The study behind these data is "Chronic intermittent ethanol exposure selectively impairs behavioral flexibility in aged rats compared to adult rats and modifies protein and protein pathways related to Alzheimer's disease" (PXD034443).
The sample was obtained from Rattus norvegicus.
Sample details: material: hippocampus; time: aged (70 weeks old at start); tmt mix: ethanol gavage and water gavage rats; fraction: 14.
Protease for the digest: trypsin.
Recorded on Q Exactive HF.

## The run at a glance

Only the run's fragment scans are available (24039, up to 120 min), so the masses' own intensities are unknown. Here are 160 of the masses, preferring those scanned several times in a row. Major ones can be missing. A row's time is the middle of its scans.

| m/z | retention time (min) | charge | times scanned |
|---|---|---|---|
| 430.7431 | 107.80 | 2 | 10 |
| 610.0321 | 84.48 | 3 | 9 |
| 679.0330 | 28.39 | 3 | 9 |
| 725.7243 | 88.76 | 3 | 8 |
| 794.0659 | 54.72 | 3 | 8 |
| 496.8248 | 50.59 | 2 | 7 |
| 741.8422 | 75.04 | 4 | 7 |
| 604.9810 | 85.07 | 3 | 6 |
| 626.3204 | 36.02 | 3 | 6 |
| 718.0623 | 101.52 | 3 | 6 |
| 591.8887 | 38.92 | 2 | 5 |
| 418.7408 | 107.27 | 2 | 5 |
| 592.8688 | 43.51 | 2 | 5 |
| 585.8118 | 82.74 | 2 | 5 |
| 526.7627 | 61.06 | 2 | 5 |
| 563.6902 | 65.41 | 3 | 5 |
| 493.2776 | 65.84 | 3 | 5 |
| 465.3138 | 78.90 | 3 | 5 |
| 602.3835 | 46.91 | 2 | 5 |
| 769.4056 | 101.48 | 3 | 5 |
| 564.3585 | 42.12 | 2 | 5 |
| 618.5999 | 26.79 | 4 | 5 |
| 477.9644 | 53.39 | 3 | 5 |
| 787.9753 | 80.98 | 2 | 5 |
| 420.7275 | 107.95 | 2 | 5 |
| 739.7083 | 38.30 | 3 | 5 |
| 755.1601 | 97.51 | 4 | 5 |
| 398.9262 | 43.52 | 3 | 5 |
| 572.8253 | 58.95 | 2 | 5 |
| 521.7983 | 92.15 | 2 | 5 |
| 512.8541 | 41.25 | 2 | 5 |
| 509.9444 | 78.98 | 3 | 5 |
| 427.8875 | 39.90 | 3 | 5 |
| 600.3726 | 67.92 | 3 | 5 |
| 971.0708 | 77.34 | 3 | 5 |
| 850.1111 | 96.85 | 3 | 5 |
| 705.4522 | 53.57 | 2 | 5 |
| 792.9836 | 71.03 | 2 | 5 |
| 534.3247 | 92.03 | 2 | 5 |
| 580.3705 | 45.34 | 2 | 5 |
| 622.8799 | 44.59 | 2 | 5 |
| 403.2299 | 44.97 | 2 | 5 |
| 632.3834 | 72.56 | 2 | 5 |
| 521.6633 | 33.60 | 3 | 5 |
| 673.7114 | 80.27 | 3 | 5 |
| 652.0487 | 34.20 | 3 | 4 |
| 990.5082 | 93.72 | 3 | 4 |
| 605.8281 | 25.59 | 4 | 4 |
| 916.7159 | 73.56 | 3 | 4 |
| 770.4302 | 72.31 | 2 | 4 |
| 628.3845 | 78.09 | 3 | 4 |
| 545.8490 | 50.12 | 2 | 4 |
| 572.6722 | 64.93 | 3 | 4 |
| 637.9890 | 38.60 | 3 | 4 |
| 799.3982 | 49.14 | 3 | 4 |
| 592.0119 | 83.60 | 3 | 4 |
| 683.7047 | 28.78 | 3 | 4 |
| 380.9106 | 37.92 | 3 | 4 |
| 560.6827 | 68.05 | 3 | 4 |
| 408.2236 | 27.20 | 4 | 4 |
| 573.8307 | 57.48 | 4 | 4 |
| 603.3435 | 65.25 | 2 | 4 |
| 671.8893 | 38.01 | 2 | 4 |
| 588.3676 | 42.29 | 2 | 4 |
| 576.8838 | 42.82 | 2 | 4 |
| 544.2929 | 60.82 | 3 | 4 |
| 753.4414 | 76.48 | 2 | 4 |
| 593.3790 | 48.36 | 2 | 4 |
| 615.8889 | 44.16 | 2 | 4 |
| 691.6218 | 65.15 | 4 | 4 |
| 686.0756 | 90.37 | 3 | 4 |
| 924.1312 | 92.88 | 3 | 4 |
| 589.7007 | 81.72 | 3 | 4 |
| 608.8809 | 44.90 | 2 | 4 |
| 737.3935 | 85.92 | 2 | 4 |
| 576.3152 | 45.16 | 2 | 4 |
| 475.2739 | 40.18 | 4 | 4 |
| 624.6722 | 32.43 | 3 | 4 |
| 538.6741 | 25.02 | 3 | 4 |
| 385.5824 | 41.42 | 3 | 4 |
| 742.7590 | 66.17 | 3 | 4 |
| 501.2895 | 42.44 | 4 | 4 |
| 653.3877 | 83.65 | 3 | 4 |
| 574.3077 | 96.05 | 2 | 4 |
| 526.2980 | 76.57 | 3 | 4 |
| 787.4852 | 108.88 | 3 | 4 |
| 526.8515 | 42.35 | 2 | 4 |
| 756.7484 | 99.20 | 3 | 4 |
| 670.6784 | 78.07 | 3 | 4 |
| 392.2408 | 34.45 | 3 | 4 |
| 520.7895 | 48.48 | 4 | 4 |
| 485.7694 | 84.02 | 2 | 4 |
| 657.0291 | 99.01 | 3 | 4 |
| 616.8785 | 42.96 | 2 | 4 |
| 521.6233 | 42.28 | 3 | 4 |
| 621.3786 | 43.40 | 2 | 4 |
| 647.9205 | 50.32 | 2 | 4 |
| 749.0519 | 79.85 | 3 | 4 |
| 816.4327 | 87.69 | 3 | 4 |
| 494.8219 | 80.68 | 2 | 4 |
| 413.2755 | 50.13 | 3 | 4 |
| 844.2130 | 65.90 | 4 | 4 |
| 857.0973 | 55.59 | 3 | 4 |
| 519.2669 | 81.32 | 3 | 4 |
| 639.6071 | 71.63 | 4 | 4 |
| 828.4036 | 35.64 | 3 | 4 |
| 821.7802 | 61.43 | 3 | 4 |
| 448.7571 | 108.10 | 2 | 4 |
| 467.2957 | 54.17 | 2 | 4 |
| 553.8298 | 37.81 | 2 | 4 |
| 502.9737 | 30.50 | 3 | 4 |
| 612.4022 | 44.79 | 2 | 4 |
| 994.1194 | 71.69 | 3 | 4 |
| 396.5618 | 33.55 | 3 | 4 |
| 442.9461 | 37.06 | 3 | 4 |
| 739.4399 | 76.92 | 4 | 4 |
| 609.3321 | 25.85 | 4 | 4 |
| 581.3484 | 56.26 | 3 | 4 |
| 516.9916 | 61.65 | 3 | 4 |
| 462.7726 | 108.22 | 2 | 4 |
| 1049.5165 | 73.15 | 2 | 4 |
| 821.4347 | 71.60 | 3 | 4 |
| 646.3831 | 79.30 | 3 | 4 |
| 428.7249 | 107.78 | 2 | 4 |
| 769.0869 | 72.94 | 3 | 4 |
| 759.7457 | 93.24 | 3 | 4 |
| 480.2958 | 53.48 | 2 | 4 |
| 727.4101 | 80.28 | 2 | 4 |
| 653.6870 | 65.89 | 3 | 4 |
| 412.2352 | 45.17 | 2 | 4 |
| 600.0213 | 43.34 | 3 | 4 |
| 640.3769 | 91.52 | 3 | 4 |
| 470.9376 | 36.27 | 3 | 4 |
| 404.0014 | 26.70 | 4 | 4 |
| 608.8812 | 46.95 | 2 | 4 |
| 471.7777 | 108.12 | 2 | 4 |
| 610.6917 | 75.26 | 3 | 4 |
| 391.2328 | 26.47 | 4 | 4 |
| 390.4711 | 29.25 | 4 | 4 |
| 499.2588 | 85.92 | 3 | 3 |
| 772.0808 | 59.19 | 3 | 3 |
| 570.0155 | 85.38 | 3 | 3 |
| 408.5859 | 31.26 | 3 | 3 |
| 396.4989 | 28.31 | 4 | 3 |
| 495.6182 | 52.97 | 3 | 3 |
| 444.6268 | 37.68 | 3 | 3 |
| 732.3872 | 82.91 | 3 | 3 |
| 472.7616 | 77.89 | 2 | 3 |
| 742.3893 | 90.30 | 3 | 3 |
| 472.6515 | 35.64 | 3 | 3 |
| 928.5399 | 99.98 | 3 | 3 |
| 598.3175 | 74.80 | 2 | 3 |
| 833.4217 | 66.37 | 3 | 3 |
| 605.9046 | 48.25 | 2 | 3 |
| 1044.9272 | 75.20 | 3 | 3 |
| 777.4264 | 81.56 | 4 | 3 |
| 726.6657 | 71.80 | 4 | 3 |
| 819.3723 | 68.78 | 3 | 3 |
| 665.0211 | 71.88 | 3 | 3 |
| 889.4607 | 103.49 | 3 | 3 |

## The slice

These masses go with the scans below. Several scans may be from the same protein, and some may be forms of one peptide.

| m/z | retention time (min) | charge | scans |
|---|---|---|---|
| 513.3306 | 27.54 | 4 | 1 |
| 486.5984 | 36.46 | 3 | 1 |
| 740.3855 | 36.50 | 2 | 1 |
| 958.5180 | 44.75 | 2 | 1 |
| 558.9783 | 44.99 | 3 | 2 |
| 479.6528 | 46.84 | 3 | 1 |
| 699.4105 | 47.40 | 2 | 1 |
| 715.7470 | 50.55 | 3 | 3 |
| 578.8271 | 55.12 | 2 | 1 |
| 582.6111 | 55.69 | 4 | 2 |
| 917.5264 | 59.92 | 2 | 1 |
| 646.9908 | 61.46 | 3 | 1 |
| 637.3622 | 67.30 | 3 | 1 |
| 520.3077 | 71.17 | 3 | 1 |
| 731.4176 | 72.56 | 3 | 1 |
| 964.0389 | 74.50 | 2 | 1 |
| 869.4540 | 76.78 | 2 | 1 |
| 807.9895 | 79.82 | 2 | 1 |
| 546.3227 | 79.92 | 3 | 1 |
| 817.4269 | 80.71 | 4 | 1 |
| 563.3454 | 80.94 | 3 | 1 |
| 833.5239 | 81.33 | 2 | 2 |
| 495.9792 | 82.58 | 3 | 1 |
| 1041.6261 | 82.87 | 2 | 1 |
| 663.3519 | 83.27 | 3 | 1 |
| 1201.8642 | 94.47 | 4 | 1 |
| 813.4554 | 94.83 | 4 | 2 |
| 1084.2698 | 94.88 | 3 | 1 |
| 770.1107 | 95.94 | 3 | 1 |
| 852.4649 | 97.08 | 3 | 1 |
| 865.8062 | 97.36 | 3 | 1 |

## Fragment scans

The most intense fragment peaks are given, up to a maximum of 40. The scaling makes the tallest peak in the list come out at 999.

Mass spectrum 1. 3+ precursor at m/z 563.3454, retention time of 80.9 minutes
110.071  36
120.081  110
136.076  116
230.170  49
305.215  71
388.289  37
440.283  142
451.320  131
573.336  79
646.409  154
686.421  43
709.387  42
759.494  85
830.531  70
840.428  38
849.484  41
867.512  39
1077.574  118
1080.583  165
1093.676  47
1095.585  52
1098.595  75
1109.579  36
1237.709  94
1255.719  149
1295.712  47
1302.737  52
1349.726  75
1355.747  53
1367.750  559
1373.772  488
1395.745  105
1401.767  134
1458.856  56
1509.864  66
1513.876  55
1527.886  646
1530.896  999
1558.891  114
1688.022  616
Peptide: no confident match

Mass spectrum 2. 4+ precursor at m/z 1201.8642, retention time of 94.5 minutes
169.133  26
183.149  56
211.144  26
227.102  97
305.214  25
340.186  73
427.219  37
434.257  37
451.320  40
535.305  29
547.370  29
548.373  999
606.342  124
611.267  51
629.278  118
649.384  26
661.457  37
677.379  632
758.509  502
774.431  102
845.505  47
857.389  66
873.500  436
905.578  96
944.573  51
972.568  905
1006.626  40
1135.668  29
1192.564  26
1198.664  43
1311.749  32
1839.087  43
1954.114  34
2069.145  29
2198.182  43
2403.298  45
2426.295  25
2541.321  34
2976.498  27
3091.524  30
Peptide: (+304.21)-ETAAPVVPELSSDIDSSNFDDIEDDK(+304.21)GDVETFPIPK(+304.21), 99%
Protein: Rho-associated protein kinase 2 (Rock2, Q62868)
Fragment assignments:
- 183.149: internal PI-CO
- 211.144: internal PI
- 227.102: internal PE
- 305.214: tag ion
- 340.186: internal PEL
- 427.219: internal PELS
- 434.257: b1
- 451.320: y1
- 535.305: b2
- 548.373: y2
- 606.342: b3
- 629.278: internal PELSSD
- 649.384: a4
- 661.457: y3
- 677.379: b4
- 758.509: y4
- 774.431: b5
- 845.505: a6
- 873.500: b6
- 905.578: y5
- 944.573: a7
- 972.568: b7
- 1006.626: y6
- 1135.668: y7
- 1198.664: b9
- 1311.749: b10
- 1839.087: y11
- 1954.114: y12
- 2069.145: y13
- 2198.182: y14
- 2426.295: y16
- 2541.321: y17
- 2976.498: y21
- 3091.524: y22

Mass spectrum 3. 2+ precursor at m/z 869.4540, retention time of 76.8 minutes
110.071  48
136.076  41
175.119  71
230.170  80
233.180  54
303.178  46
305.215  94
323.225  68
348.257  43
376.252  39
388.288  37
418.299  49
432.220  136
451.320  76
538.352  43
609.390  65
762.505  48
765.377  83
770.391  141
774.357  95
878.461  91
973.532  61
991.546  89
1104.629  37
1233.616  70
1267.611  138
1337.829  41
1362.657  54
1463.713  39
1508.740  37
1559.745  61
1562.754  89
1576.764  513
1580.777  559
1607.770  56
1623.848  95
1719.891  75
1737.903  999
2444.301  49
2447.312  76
Peptide: (+304.21)-AEMELLISDEAGR, 99%
Protein: Ubiquitin carboxyl-terminal hydrolase (Usp20, A6JU13)
Fragment assignments:
- 175.119: y1
- 303.178: y3
- 305.215: tag ion
- 348.257: a1
- 376.252: b1
- 432.220: y4
- 765.377: b4
- 878.461: b5
- 973.532: y9
- 991.546: b6
- 1104.629: b7
- 1233.616: y11
- 1362.657: y12
- 1737.903: parent

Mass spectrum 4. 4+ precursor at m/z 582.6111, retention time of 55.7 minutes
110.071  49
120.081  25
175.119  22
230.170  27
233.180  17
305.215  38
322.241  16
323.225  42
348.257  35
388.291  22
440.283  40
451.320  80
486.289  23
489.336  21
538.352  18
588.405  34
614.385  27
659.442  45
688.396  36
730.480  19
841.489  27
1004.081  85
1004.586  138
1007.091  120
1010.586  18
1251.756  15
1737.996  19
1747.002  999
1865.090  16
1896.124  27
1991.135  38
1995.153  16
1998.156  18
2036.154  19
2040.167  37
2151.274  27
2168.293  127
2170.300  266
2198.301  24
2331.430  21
Peptide: (+304.21)-NK(+304.21)LEASIENLRK(+304.21), 60%
Protein: IQ motif containing GTPase activating protein 2 (Iqgap2, A0A8I6AM38), if the peptide is right
Fragment assignments:
- 305.215: tag ion
- 451.320: y1
- 538.352: b4-H2O 2+
- 1251.756: b6

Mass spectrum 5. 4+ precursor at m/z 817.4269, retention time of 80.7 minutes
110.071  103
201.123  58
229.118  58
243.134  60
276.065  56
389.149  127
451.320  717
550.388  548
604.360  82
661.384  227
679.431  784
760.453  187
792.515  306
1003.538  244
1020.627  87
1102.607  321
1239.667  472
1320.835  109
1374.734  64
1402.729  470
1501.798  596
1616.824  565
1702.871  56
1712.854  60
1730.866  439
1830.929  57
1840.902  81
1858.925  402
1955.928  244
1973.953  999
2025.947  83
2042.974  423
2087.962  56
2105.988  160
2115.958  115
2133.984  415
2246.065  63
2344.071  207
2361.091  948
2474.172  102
Peptide: (+304.21)-EGLGVNEVHYVDNQDC(+57.02)IDLIEVK(+304.21), 99%
Protein: Unconventional myosin-VI (Myo6, A0A8I6ACM8)
Fragment assignments:
- 110.071: imm(H)
- 201.123: internal EV-CO
- 229.118: internal EV
- 243.134: internal IE
- 276.065: internal DC(+57.02)
- 389.149: internal DC(+57.02)I
- 451.320: y1
- 550.388: y2
- 604.360: b3
- 661.384: b4
- 679.431: y3
- 760.453: b5
- 792.515: y4
- 1003.538: b7
- 1020.627: y6
- 1102.607: b8
- 1239.667: b9
- 1374.734: a10
- 1402.729: b10
- 1501.798: b11
- 1616.824: b12
- 1702.871: a13
- 1712.854: b13-H2O
- 1730.866: b13
- 1830.929: a14
- 1840.902: b14-H2O
- 1858.925: b14
- 1955.928: b15-H2O
- 1973.953: b15
- 2105.988: a16
- 2115.958: b16-H2O
- 2133.984: b16
- 2344.071: b18-H2O

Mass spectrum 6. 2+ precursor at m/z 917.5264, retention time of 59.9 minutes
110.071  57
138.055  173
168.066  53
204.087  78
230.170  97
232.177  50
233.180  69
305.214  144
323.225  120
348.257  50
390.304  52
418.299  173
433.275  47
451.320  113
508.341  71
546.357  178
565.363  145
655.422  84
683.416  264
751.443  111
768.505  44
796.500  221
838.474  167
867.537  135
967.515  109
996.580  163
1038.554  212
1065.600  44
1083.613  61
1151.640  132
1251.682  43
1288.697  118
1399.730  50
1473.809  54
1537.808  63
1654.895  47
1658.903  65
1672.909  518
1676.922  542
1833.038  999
Peptide: (+304.21)-LQHLAESWGGK(+304.21), 99%
Protein: E3 ubiquitin-protein ligase HUWE1 (Huwe1, P51593)
Fragment assignments:
- 110.071: imm(H)
- 305.214: tag ion
- 390.304: a1
- 418.299: b1
- 451.320: y1
- 508.341: y2
- 546.357: b2
- 565.363: y3
- 655.422: a3
- 683.416: b3
- 751.443: y4
- 768.505: a4
- 796.500: b4
- 838.474: y5
- 867.537: b5
- 967.515: y6
- 996.580: b6
- 1038.554: y7
- 1065.600: b7-H2O
- 1083.613: b7
- 1151.640: y8
- 1251.682: b8-H2O
- 1288.697: y9
- 1399.730: y10-NH3

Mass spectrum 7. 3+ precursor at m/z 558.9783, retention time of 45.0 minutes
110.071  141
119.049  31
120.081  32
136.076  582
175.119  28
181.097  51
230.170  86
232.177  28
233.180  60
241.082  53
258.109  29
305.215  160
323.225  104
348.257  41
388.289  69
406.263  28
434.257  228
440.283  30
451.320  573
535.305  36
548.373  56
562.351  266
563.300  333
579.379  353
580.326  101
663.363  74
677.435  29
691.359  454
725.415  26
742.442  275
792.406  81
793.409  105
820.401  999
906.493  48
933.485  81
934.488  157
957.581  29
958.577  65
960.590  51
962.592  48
Peptide: (+304.21)-EEQELYQK(+304.21), 99%
Protein: Unconventional myosin-VI (Myo6, A0A8I6ACM8)
Fragment assignments:
- 136.076: imm(Y)
- 258.109: internal EQ
- 305.215: tag ion
- 406.263: a1
- 434.257: b1
- 451.320: y1
- 535.305: a2
- 562.351: y2-NH3
- 563.300: b2
- 579.379: y2
- 663.363: a3
- 691.359: b3
- 725.415: y3-NH3
- 742.442: y3
- 792.406: a4
- 820.401: b4
- 933.485: b5

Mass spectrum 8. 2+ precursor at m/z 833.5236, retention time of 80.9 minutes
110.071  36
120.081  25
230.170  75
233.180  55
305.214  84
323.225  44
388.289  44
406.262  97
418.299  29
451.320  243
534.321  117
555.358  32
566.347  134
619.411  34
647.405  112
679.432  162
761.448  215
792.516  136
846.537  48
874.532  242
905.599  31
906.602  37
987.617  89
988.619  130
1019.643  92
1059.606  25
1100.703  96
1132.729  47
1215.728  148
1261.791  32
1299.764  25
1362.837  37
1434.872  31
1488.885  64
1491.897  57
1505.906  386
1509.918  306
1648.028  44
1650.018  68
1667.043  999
Peptide: (+304.21)-TQLNLLLDK(+304.21), 99%
Protein: Unconventional myosin-VI (Myo6, A0A8I6ACM8)
Fragment assignments:
- 305.214: tag ion
- 406.262: b1
- 451.320: y1
- 534.321: b2
- 566.347: y2
- 619.411: a3
- 647.405: b3
- 679.432: y3
- 761.448: b4
- 792.516: y4
- 846.537: a5
- 874.532: b5
- 905.599: y5
- 987.617: b6
- 1019.643: y6
- 1100.703: b7
- 1132.729: y7
- 1215.728: b8

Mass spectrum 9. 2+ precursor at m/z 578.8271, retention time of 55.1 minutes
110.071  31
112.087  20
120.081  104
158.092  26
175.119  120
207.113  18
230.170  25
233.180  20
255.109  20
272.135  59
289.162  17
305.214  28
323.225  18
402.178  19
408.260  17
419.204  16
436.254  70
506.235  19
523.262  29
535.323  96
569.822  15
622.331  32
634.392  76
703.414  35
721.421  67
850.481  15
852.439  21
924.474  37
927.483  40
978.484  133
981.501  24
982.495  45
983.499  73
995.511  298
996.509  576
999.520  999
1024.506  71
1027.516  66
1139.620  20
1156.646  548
Peptide: (+304.21)-MVVSFNR, 99%
Protein: IQ motif containing GTPase activating protein 2 (Iqgap2, A0A8I6AM38)
Fragment assignments:
- 112.087: imm(R-NH3)
- 120.081: imm(F)
- 158.092: y1-NH3
- 175.119: y1
- 272.135: y2-NH3
- 289.162: y2
- 305.214: tag ion
- 408.260: a1
- 419.204: y3-NH3
- 436.254: b1
- 506.235: y4-NH3
- 523.262: y4
- 535.323: b2
- 569.822: parent-H2O 2+
- 622.331: y5
- 634.392: b3
- 703.414: b4-H2O
- 721.421: b4
- 850.481: b5-H2O
- 1156.646: parent

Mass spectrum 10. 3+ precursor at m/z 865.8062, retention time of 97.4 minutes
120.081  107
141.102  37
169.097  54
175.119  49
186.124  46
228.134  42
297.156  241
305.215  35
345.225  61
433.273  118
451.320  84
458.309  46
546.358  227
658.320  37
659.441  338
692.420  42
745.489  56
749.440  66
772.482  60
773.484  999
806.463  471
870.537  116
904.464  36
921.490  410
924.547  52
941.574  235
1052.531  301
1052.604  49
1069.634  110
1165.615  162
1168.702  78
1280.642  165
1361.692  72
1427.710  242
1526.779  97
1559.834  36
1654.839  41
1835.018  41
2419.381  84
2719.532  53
Peptide: (+304.21)-QLLNPAQVFDLMN(+0.98)GGPHLGLR, 99%
Protein: Diacylglycerol kinase (Dgkd, A0ABK0M875)
Fragment assignments:
- 120.081: imm(F)
- 141.102: internal PA-CO
- 169.097: internal PA
- 175.119: y1
- 228.134: internal LN
- 297.156: internal PAQ
- 305.215: tag ion
- 345.225: y3
- 433.273: b1
- 458.309: y4
- 546.358: b2
- 658.320: internal PAQVFD
- 659.441: b3
- 692.420: y6
- 745.489: a4
- 749.440: y7
- 773.484: b4
- 806.463: y8
- 870.537: b5
- 904.464: y9-NH3
- 921.490: y9
- 924.547: b6-NH3
- 941.574: b6
- 1052.531: y10
- 1052.604: b7-NH3
- 1069.634: b7
- 1165.615: y11
- 1168.702: b8
- 1280.642: y12
- 1427.710: y13
- 1526.779: y14
- 1654.839: y15

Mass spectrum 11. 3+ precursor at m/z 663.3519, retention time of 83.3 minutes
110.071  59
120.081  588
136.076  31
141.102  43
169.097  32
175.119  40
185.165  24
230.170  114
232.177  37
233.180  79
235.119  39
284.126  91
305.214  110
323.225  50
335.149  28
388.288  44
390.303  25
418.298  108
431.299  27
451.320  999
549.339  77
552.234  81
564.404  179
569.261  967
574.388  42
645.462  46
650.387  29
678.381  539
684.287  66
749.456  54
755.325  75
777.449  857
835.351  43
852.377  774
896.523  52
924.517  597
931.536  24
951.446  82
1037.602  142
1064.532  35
Peptide: (+304.21)-IMEVFLVPADPHC(+57.02)R, 99%
Protein: Ubiquitin carboxyl-terminal hydrolase 4 (Usp4, B2GUZ1)
Fragment assignments:
- 110.071: imm(H)
- 120.081: imm(F)
- 141.102: internal PA-CO
- 169.097: internal PA
- 175.119: y1
- 235.119: internal PH
- 284.126: internal PAD
- 305.214: tag ion
- 335.149: y2
- 390.303: a1
- 418.298: b1
- 549.339: b2
- 552.234: y4-NH3
- 569.261: y4
- 650.387: a3
- 678.381: b3
- 684.287: y5
- 749.456: a4
- 755.325: y6
- 777.449: b4
- 835.351: y7-NH3
- 852.377: y7
- 896.523: a5
- 924.517: b5
- 951.446: y8
- 1037.602: b6
- 1064.532: y9

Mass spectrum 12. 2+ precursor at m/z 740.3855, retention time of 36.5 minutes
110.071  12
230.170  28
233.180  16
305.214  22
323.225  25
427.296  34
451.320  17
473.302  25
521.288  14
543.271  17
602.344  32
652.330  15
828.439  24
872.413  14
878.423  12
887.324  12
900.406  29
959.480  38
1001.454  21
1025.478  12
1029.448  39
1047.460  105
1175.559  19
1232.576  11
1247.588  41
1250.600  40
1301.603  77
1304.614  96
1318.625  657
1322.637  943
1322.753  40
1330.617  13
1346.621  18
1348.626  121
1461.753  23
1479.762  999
Peptide: (+304.21)-SEMPEEK(+304.21), carrying a sodium ion in place of a proton (+21.982 Da) at an undetermined site, 40%
Protein: Plasma membrane calcium-transporting ATPase 4 (Atp2b4, Q64542), if the peptide is right
Fragment assignments:
- 305.214: tag ion
- 451.320: y1
- 521.288: b2
- 602.344: y2
- 652.330: b3
- 828.439: y4
- 878.423: b5
- 959.480: y5
- 1001.454: a6
- 1029.448: b6
- 1479.762: parent

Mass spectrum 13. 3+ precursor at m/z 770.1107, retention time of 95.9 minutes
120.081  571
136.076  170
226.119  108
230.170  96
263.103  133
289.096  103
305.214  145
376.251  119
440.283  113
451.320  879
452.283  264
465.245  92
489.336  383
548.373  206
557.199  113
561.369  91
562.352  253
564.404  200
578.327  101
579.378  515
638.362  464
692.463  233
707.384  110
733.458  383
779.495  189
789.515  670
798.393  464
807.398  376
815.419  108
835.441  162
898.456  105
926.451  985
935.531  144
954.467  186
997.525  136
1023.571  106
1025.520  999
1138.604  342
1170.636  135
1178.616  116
Peptide: (+304.21)-ALPFW(+15.99)NEEIVPQIK(+304.21), 90%
Protein: Phosphoglycerate mutase 1 (Pgam1, P25113)
Fragment assignments:
- 120.081: imm(F)
- 305.214: tag ion
- 376.251: b1
- 451.320: y1
- 489.336: b2
- 564.404: y2
- 692.463: y3
- 733.458: b4
- 789.515: y4
- 935.531: b5
- 1178.616: b7

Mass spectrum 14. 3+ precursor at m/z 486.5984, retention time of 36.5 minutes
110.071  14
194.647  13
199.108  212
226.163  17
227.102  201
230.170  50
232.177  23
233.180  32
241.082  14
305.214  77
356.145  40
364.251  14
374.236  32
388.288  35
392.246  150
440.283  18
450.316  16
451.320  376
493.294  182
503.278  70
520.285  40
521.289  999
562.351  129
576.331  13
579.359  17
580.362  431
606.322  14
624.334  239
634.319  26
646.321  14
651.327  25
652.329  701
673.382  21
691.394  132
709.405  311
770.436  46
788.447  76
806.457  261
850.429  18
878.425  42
Peptide: (+304.21)-SEMPEEK(+304.21), 99%
Protein: Plasma membrane calcium-transporting ATPase 4 (Atp2b4, Q64542)
Fragment assignments:
- 199.108: internal PE-CO
- 226.163: y1 2+
- 227.102: internal PE
- 305.214: tag ion
- 356.145: internal PEE
- 364.251: a1
- 392.246: b1
- 451.320: y1
- 493.294: a2
- 503.278: b2-H2O
- 521.289: b2
- 562.351: y2-H2O
- 580.362: y2
- 624.334: a3
- 634.319: b3-H2O
- 652.329: b3
- 691.394: y3-H2O
- 709.405: y3
- 788.447: y4-H2O
- 806.457: y4
- 850.429: a5
- 878.425: b5

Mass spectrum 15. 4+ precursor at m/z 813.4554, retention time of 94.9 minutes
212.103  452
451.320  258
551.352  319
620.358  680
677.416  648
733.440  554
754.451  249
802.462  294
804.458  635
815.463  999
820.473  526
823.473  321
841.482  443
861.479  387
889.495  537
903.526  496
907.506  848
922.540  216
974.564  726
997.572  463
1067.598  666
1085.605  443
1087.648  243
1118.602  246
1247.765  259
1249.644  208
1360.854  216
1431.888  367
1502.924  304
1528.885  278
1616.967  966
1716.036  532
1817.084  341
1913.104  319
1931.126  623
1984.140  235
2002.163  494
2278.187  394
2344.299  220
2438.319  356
Peptide: (+304.21)-SLDLSSPNMANTVNAALK(+304.21)PLETLSR, 99%
Protein: E3 ubiquitin-protein ligase HUWE1 (Huwe1, P51593)
Fragment assignments:
- 212.103: internal PN
- 620.358: b3
- 733.440: b4
- 802.462: b5-H2O
- 815.463: y7
- 820.473: b5
- 889.495: b6-H2O
- 907.506: b6
- 1118.602: b8
- 1247.765: y8
- 1249.644: b9
- 1360.854: y9
- 1431.888: y10
- 1502.924: y11
- 1616.967: y12
- 1716.036: y13
- 1817.084: y14
- 1913.104: y15-H2O
- 1931.126: y15
- 1984.140: y16-H2O
- 2002.163: y16
- 2344.299: y19

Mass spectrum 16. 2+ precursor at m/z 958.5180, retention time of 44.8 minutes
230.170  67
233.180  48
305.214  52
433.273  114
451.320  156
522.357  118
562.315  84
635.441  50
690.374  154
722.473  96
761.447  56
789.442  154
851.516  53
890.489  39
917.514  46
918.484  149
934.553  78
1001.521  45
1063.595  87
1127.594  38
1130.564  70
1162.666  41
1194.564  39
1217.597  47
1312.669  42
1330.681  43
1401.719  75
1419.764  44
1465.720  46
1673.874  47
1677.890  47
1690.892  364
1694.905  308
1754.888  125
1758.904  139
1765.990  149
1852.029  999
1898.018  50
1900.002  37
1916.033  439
Peptide: (+304.21)-QEQVEM(+15.99)ESLAK(+304.21), 99%
Protein: MICOS complex subunit MIC60 (Immt, A0A8I6A9C1)
Fragment assignments:
- 305.214: tag ion
- 433.273: b1
- 451.320: y1
- 522.357: y2
- 562.315: b2
- 635.441: y3
- 690.374: b3
- 722.473: y4
- 761.447: a4
- 789.442: b4
- 851.516: y5
- 890.489: a5
- 918.484: b5
- 934.553: y6-CH4SO
- 1001.521: b6-CH4SO
- 1063.595: y7-CH4SO
- 1127.594: y7
- 1130.564: b7-CH4SO
- 1162.666: y8-CH4SO
- 1194.564: b7
- 1217.597: b8-CH4SO
- 1330.681: b9-CH4SO
- 1401.719: b10-CH4SO
- 1419.764: y10-CH4SO
- 1465.720: b10
- 1916.033: parent

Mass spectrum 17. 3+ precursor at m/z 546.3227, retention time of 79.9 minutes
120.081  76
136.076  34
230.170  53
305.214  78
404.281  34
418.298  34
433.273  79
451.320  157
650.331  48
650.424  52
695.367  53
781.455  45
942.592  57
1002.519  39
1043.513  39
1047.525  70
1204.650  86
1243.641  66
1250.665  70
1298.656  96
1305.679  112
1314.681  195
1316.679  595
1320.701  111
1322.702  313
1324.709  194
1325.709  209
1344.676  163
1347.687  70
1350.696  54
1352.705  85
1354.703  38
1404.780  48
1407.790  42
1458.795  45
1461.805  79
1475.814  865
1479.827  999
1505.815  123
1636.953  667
Peptide: unassigned

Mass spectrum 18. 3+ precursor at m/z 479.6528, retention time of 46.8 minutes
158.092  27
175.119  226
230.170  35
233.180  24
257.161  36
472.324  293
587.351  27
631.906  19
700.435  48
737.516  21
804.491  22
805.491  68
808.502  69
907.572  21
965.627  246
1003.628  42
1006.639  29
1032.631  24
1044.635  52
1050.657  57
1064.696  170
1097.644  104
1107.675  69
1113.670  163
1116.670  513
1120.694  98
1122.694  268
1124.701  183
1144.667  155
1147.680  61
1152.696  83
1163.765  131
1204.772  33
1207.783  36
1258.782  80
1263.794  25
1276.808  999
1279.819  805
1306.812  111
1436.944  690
Peptide: (+304.21)-K(+304.21)LDVVVR, 99%
Protein: Neurabin-2 (Ppp1r9b, O35274)
Fragment assignments:
- 158.092: y1-NH3
- 175.119: y1
- 257.161: y2-NH3
- 472.324: y4
- 587.351: y5
- 700.435: y6
- 737.516: b1
- 965.627: b3
- 1064.696: b4
- 1163.765: b5
- 1436.944: parent

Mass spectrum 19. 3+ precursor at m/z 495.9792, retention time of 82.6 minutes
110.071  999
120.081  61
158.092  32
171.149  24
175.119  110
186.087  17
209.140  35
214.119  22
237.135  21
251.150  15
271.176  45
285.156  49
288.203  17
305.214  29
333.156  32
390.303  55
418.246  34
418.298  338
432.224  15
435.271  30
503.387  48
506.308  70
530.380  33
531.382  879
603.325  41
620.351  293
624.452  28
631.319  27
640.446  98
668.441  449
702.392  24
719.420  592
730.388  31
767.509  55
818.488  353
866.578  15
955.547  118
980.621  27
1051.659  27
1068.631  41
Peptide: (+304.21)-LLHVVNAFLR, 99%
Protein: Cytoplasmic FMR1-interacting protein (Cyfip1, A0A0G2K472)
Fragment assignments:
- 110.071: imm(H)
- 120.081: imm(F)
- 158.092: y1-NH3
- 175.119: y1
- 186.087: internal NA
- 209.140: internal HV-CO
- 214.119: internal VN
- 237.135: internal HV
- 251.150: internal LH
- 271.176: y2-NH3
- 285.156: internal VNA
- 288.203: y2
- 305.214: tag ion
- 333.156: internal NAF
- 390.303: a1
- 418.246: y3-NH3
- 418.298: b1
- 432.224: internal VNAF
- 435.271: y3
- 503.387: a2
- 506.308: y4
- 531.382: b2
- 603.325: y5-NH3
- 620.351: y5
- 640.446: a3
- 668.441: b3
- 702.392: y6-NH3
- 719.420: y6
- 767.509: b4
- 818.488: y7
- 866.578: b5
- 955.547: y8
- 980.621: b6
- 1051.659: b7
- 1068.631: y9

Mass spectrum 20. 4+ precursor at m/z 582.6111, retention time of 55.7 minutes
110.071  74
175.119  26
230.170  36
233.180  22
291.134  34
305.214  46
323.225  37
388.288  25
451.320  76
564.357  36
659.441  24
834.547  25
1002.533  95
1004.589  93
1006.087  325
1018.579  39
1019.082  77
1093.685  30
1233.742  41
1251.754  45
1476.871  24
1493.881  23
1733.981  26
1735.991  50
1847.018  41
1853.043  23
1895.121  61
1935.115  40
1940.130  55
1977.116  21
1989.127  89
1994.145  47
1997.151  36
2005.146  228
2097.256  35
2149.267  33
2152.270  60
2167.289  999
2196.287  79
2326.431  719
Peptide: (+304.21)-NK(+304.21)LEASIENLRK(+304.21), 90%
Protein: IQ motif containing GTPase activating protein 2 (Iqgap2, A0A8I6AM38)
Fragment assignments:
- 305.214: tag ion
- 451.320: y1
- 834.547: y4
- 1093.685: b4
- 1233.742: b6-H2O
- 1251.754: b6
- 1476.871: y10
- 1493.881: b8

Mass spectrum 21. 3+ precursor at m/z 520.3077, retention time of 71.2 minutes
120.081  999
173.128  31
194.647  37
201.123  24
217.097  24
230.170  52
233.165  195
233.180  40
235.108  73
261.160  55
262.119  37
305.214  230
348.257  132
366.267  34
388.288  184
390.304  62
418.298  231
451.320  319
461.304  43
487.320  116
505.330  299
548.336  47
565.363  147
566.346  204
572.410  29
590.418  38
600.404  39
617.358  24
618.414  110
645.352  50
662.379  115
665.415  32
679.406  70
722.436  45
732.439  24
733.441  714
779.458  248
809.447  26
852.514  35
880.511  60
Peptide: (+304.21)-ISLDFNNK(+304.21), 99%
Protein: Diacylglycerol kinase (Dgkd, A0ABK0M875)
Fragment assignments:
- 120.081: imm(F)
- 173.128: internal SL-CO
- 201.123: internal SL
- 262.119: internal FN
- 305.214: tag ion
- 390.304: a1
- 418.298: b1
- 451.320: y1
- 487.320: b2-H2O
- 505.330: b2
- 548.336: y2-NH3
- 565.363: y2
- 590.418: a3
- 600.404: b3-H2O
- 618.414: b3
- 662.379: y3-NH3
- 679.406: y3
- 733.441: b4
- 809.447: y4-NH3
- 852.514: a5
- 880.511: b5

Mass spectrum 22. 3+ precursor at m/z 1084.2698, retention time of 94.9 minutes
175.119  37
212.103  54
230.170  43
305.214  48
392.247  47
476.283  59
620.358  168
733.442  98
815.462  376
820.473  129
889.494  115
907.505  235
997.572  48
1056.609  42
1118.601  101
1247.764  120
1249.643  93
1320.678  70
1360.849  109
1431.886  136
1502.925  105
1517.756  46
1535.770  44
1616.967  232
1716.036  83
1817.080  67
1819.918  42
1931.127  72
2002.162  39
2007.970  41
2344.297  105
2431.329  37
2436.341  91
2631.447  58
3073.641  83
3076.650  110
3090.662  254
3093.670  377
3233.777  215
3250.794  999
The same neutral mass as scan 15, in a different charge state and at about the same time. Shared peaks include that scan's y10, y11, y12, y13, y14, y15, y16 and y19.
Peptide: (+304.21)-SLDLSSPNMANTVNAALK(+304.21)PLETLSR, 99%
Protein: E3 ubiquitin-protein ligase HUWE1 (Huwe1, P51593)
Fragment assignments:
- 175.119: y1
- 212.103: internal PN
- 305.214: tag ion
- 392.247: b1
- 476.283: y4
- 620.358: b3
- 733.442: b4
- 815.462: y7
- 820.473: b5
- 889.494: b6-H2O
- 907.505: b6
- 1118.601: b8
- 1247.764: y8
- 1249.643: b9
- 1320.678: b10
- 1360.849: y9
- 1431.886: y10
- 1502.925: y11
- 1517.756: b12-H2O
- 1535.770: b12
- 1616.967: y12
- 1716.036: y13
- 1817.080: y14
- 1819.918: b15
- 1931.127: y15
- 2002.162: y16
- 2344.297: y19
- 2431.329: y20
- 2436.341: b18
- 2631.447: y22
- 3250.794: parent

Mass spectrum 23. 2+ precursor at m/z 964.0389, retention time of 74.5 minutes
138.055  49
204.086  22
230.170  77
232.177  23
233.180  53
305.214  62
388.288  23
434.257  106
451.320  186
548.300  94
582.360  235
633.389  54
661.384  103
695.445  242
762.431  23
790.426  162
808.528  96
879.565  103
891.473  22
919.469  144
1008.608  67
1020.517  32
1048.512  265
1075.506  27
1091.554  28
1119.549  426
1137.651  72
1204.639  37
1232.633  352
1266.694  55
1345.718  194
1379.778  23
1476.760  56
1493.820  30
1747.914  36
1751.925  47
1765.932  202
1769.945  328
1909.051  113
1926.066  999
Peptide: (+304.21)-ENLEEEAIIMK(+304.21), 99%
Protein: NADH dehydrogenase [ubiquinone] 1 alpha subcomplex subunit 13 (Yjefn3, A0ABK0LD16)
Fragment assignments:
- 305.214: tag ion
- 434.257: b1
- 451.320: y1
- 548.300: b2
- 582.360: y2
- 633.389: a3
- 661.384: b3
- 695.445: y3
- 762.431: a4
- 790.426: b4
- 808.528: y4
- 879.565: y5
- 891.473: a5
- 919.469: b5
- 1008.608: y6
- 1020.517: a6
- 1048.512: b6
- 1091.554: a7
- 1119.549: b7
- 1137.651: y7
- 1204.639: a8
- 1232.633: b8
- 1266.694: y8
- 1345.718: b9
- 1379.778: y9
- 1476.760: b10
- 1493.820: y10

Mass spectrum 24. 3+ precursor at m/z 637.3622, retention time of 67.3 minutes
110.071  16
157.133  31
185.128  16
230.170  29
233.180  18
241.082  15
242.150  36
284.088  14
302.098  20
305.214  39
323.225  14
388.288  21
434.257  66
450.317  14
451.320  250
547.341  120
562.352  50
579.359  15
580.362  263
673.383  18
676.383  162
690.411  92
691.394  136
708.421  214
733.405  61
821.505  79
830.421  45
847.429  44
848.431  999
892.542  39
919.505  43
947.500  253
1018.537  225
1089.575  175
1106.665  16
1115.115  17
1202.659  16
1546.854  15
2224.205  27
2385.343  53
Peptide: (+304.21)-ELEGDVAALQEK(+304.21), 99%
Protein: Myosin phosphatase Rho interacting protein (Mprip, A0A0G2JUR5)
Fragment assignments:
- 157.133: internal AL-CO
- 185.128: internal AL
- 242.150: internal LQ
- 284.088: internal EGD-H2O
- 302.098: internal EGD
- 305.214: tag ion
- 434.257: b1
- 451.320: y1
- 547.341: b2
- 562.352: y2-H2O
- 580.362: y2
- 676.383: b3
- 690.411: y3-H2O
- 691.394: y3-NH3
- 708.421: y3
- 733.405: b4
- 821.505: y4
- 830.421: b5-H2O
- 848.431: b5
- 892.542: y5
- 919.505: a6
- 947.500: b6
- 1018.537: b7
- 1089.575: b8
- 1202.659: b9

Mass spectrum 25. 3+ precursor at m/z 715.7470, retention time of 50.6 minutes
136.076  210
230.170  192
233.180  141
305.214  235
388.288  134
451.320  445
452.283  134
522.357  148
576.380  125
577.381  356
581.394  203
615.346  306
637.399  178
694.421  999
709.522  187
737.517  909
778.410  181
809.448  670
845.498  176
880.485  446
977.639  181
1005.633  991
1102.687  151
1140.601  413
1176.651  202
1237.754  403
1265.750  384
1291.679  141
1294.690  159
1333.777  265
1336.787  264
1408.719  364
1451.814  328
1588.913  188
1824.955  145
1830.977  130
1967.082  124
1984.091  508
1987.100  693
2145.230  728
Peptide: (+304.21)-K(+304.21)PGNPYAN(+0.98)GWK(+304.21), 99%
Protein: RNA binding protein fox-1 homolog (Rbfox3, A6HL63)
Fragment assignments:
- 136.076: imm(Y)
- 305.214: tag ion
- 451.320: y1
- 637.399: y2
- 694.421: y3
- 709.522: a1
- 737.517: b1
- 809.448: y4
- 880.485: y5
- 977.639: a4
- 1005.633: b4
- 1102.687: b5
- 1140.601: y7
- 1237.754: a6
- 1265.750: b6
- 1336.787: b7
- 1408.719: y10
- 1451.814: b8
- 2145.230: parent

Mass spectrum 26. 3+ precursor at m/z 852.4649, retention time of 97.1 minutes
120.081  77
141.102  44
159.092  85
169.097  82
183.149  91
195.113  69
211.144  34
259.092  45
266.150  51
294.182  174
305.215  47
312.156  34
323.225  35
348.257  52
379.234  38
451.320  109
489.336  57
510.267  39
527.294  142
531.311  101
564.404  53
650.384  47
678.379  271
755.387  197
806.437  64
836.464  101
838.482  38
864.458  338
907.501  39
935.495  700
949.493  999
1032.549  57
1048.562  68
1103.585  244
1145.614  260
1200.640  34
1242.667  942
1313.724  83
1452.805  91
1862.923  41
Peptide: (+304.21)-PEFWAPAPLPPVPPPMPPGTR, 99%
Protein: IQ motif and Sec7 domain ArfGEF 2 (Iqsec2, A0A8I6GKX8)
Fragment assignments:
- 120.081: imm(F)
- 141.102: internal AP-CO
- 159.092: imm(W)
- 169.097: internal AP
- 183.149: internal PL-CO
- 195.113: internal PP
- 211.144: internal PL
- 266.150: internal PAP
- 294.182: internal PPV
- 305.215: tag ion
- 379.234: internal PAPL
- 510.267: y5-NH3
- 527.294: y5
- 531.311: b2
- 650.384: a3
- 678.379: b3
- 755.387: y7
- 836.464: a4
- 864.458: b4
- 907.501: a5
- 935.495: b5
- 949.493: y9
- 1032.549: b6
- 1048.562: y10
- 1103.585: b7
- 1145.614: y11
- 1200.640: b8
- 1242.667: y12
- 1313.724: b9
- 1452.805: y14

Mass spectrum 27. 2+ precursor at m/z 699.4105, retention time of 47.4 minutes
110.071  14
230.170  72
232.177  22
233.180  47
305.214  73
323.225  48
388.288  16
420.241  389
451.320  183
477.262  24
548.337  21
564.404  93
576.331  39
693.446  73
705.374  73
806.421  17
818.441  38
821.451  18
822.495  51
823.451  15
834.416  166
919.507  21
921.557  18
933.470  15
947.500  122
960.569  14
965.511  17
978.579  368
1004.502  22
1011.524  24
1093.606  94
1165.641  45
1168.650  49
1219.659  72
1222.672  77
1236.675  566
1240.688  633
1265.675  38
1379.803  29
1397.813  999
Peptide: (+304.21)-N(+0.98)GVEEIK(+304.21), 99%
Protein: Rho-associated protein kinase 2 (Rock2, Q62868) (or a close relative)
Fragment assignments:
- 305.214: tag ion
- 420.241: b1
- 451.320: y1
- 477.262: b2
- 548.337: a3
- 564.404: y2
- 576.331: b3
- 693.446: y3
- 705.374: b4
- 806.421: a5
- 822.495: y4
- 834.416: b5
- 919.507: a6
- 921.557: y5
- 947.500: b6
- 960.569: y6-H2O
- 978.579: y6
- 1397.813: parent

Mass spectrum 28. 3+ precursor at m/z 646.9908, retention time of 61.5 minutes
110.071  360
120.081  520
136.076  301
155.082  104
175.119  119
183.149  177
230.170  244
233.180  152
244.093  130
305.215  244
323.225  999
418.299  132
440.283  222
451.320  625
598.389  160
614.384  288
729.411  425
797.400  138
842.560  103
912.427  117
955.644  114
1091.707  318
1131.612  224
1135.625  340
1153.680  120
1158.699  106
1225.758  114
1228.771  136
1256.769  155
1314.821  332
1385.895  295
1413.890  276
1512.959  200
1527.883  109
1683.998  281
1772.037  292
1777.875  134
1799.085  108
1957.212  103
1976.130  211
Peptide: QDMPPPGGYGPIDYK(+304.21), 75%
Protein: NADH dehydrogenase [ubiquinone] 1 alpha subcomplex subunit 13 (Yjefn3, A0ABK0LD16), if the peptide is right
Fragment assignments:
- 136.076: imm(Y)
- 244.093: b2
- 305.215: tag ion
- 451.320: y1
- 614.384: y2
- 729.411: y3

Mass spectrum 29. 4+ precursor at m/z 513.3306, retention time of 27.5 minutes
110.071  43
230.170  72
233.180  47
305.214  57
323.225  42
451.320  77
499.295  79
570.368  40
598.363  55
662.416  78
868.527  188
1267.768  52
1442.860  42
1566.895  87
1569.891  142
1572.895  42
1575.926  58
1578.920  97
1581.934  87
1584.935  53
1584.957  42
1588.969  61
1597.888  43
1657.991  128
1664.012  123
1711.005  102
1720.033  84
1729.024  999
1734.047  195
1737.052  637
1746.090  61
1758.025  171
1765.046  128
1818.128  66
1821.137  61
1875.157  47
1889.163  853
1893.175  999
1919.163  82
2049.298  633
Peptide: (+304.21)-K(+304.21)K(+304.21)EETAK(+304.21), 60%
Protein: IQ motif containing GTPase activating protein 2 (Iqgap2, A0A8I6AM38), if the peptide is right
Fragment assignments:
- 305.214: tag ion
- 451.320: y1

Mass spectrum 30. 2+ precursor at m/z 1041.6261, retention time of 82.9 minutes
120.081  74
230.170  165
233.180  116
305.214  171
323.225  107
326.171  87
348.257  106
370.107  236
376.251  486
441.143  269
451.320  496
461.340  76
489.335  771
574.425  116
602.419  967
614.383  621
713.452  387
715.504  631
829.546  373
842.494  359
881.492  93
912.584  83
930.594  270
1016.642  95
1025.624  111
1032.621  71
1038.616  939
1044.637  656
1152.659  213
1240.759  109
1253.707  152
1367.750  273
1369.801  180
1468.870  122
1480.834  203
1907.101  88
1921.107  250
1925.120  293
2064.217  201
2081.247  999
Peptide: (+304.21)-ALIINTNPVEVYK(+304.21), 99%
Protein: IQ motif containing GTPase activating protein 2 (Iqgap2, A0A8I6AM38)
Fragment assignments:
- 305.214: tag ion
- 326.171: internal PVE
- 348.257: a1
- 376.251: b1
- 451.320: y1
- 461.340: a2
- 489.335: b2
- 574.425: a3
- 602.419: b3
- 614.383: y2
- 713.452: y3
- 715.504: b4
- 829.546: b5
- 842.494: y4
- 912.584: b6-H2O
- 930.594: b6
- 1016.642: a7
- 1032.621: parent-H2O 2+
- 1038.616: y6
- 1044.637: b7
- 1152.659: y7
- 1240.759: b9
- 1253.707: y8
- 1367.750: y9
- 1369.801: b10
- 1468.870: b11
- 1480.834: y10

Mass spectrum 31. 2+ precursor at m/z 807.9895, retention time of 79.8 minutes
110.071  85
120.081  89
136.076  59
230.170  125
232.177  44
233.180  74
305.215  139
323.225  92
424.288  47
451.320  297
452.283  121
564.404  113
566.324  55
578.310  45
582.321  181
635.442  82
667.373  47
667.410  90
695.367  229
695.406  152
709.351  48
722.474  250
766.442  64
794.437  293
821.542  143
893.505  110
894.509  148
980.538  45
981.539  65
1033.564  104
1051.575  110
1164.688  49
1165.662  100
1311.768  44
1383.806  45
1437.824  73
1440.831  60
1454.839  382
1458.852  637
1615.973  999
Peptide: (+304.21)-FNEVVSALK(+304.21), 99%
Protein: Unconventional myosin-VI (Myo6, A0A8I6ACM8)
Fragment assignments:
- 120.081: imm(F)
- 305.215: tag ion
- 424.288: a1
- 451.320: y1
- 452.283: b1
- 564.404: y2
- 566.324: b2
- 635.442: y3
- 667.373: a3
- 695.367: b3
- 722.474: y4
- 766.442: a4
- 794.437: b4
- 821.542: y5
- 893.505: b5
- 980.538: b6
- 1033.564: b7-H2O
- 1051.575: b7

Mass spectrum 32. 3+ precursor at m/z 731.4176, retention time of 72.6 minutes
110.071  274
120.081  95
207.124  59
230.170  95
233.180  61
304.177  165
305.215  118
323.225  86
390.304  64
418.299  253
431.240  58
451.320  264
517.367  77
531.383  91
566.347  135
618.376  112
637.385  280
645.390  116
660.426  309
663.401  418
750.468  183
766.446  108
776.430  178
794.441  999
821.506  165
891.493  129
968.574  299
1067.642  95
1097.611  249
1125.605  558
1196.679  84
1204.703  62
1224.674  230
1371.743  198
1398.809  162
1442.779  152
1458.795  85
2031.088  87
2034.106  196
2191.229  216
Peptide: (+304.21)-SLGTMPPHVFAIADK(+304.21), 98%
Protein: Unconventional myosin-VI (Myo6, A0A8I6ACM8)
Fragment assignments:
- 110.071: imm(H)
- 120.081: imm(F)
- 305.215: tag ion
- 431.240: internal PPHV
- 451.320: y1
- 566.347: y2
- 637.385: y3
- 645.390: b4-H2O
- 663.401: b4
- 750.468: y4
- 766.446: a5
- 776.430: b5-H2O
- 794.441: b5
- 821.506: y5
- 891.493: b6
- 968.574: y6
- 1067.642: y7
- 1097.611: a8
- 1125.605: b8
- 1196.679: a9
- 1204.703: y8
- 1224.674: b9
- 1371.743: b10
- 1398.809: y10
- 1442.779: b11

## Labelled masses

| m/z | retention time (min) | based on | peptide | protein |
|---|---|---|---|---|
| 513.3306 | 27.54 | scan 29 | (+304.21)-K(+304.21)K(+304.21)EETAK(+304.21) (uncertain) | Iqgap2, if the peptide is right |
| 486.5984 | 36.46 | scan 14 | (+304.21)-SEMPEEK(+304.21) | Atp2b4 |
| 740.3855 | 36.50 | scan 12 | (+304.21)-SEMPEEK(+304.21) and a sodium ion in place of a proton (+21.982 Da), position not fixed by the fragments (only a guess) | Atp2b4, if the peptide is right |
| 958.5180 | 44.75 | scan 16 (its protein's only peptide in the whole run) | (+304.21)-QEQVEM(+15.99)ESLAK(+304.21) | Immt (rests on one peptide) |
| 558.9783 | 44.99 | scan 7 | (+304.21)-EEQELYQK(+304.21) | Myo6 |
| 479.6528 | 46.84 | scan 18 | (+304.21)-K(+304.21)LDVVVR | Ppp1r9b |
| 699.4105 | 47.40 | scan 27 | (+304.21)-N(+0.98)GVEEIK(+304.21) | Rock2 (or a close relative) |
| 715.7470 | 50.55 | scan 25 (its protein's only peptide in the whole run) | (+304.21)-K(+304.21)PGNPYAN(+0.98)GWK(+304.21) | Rbfox3 (rests on one peptide) |
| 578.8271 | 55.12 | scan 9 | (+304.21)-MVVSFNR | Iqgap2 |
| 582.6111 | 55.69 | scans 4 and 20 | (+304.21)-NK(+304.21)LEASIENLRK(+304.21) | Iqgap2 |
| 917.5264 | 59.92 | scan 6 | (+304.21)-LQHLAESWGGK(+304.21) | Huwe1 |
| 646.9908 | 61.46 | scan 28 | QDMPPPGGYGPIDYK(+304.21) (uncertain) | Yjefn3, if the peptide is right |
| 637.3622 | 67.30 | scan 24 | (+304.21)-ELEGDVAALQEK(+304.21) | Mprip |
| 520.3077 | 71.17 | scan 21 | (+304.21)-ISLDFNNK(+304.21) | Dgkd |
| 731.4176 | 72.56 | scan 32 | (+304.21)-SLGTMPPHVFAIADK(+304.21) | Myo6 |
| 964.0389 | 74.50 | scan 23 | (+304.21)-ENLEEEAIIMK(+304.21) | Yjefn3 |
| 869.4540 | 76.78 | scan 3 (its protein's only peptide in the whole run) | (+304.21)-AEMELLISDEAGR | Usp20 (rests on one peptide) |
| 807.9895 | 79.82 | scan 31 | (+304.21)-FNEVVSALK(+304.21) | Myo6 |
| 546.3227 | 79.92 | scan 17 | unlabelled | - |
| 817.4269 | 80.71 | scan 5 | (+304.21)-EGLGVNEVHYVDNQDC(+57.02)IDLIEVK(+304.21) | Myo6 |
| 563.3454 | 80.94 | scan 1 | unlabelled | - |
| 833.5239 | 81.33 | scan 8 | (+304.21)-TQLNLLLDK(+304.21) | Myo6 |
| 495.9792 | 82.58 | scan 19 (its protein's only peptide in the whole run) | (+304.21)-LLHVVNAFLR | Cyfip1 (rests on one peptide) |
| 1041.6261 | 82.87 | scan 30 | (+304.21)-ALIINTNPVEVYK(+304.21) | Iqgap2 |
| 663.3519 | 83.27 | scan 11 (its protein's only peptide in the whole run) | (+304.21)-IMEVFLVPADPHC(+57.02)R | Usp4 (rests on one peptide) |
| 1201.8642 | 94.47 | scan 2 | (+304.21)-ETAAPVVPELSSDIDSSNFDDIEDDK(+304.21)GDVETFPIPK(+304.21) | Rock2 |
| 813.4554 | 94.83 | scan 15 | (+304.21)-SLDLSSPNMANTVNAALK(+304.21)PLETLSR | Huwe1 |
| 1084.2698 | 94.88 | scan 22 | (+304.21)-SLDLSSPNMANTVNAALK(+304.21)PLETLSR | Huwe1 |
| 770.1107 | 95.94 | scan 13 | (+304.21)-ALPFW(+15.99)NEEIVPQIK(+304.21) | Pgam1 |
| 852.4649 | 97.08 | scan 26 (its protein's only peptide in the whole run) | (+304.21)-PEFWAPAPLPPVPPPMPPGTR | Iqsec2 (rests on one peptide) |
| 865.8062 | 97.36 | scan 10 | (+304.21)-QLLNPAQVFDLMN(+0.98)GGPHLGLR | Dgkd |

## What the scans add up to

- Scans 2 and 27: 2 peptides of Rho-associated protein kinase 2 (Rock2, Q62868). These scans cover residues 343-349 and 366-401 of its 1388 residues. 1 of the peptides could also come from a close relative.
- Scans 5, 7, 8, 31 and 32: 5 peptides of Unconventional myosin-VI (Myo6, A0A8I6ACM8). These scans cover residues 119-133, 491-521, 649-657 and 853-861 of its 1294 residues.
- Scans 6, 15 and 22: 2 peptides of E3 ubiquitin-protein ligase HUWE1 (Huwe1, P51593). These scans cover residues 163-173 and 2308-2332 of its 4454 residues.
- Scans 9, 20 and 30: 3 peptides of IQ motif containing GTPase activating protein 2 (Iqgap2, A0A8I6AM38). These scans cover residues 967-973, 997-1009 and 1042-1053 of its 1575 residues. Scans 4 and 29 may belong here too.
- Scans 10 and 21: 2 peptides of Diacylglycerol kinase (Dgkd, A0ABK0M875). These scans cover residues 410-430 and 844-851 of its 1286 residues.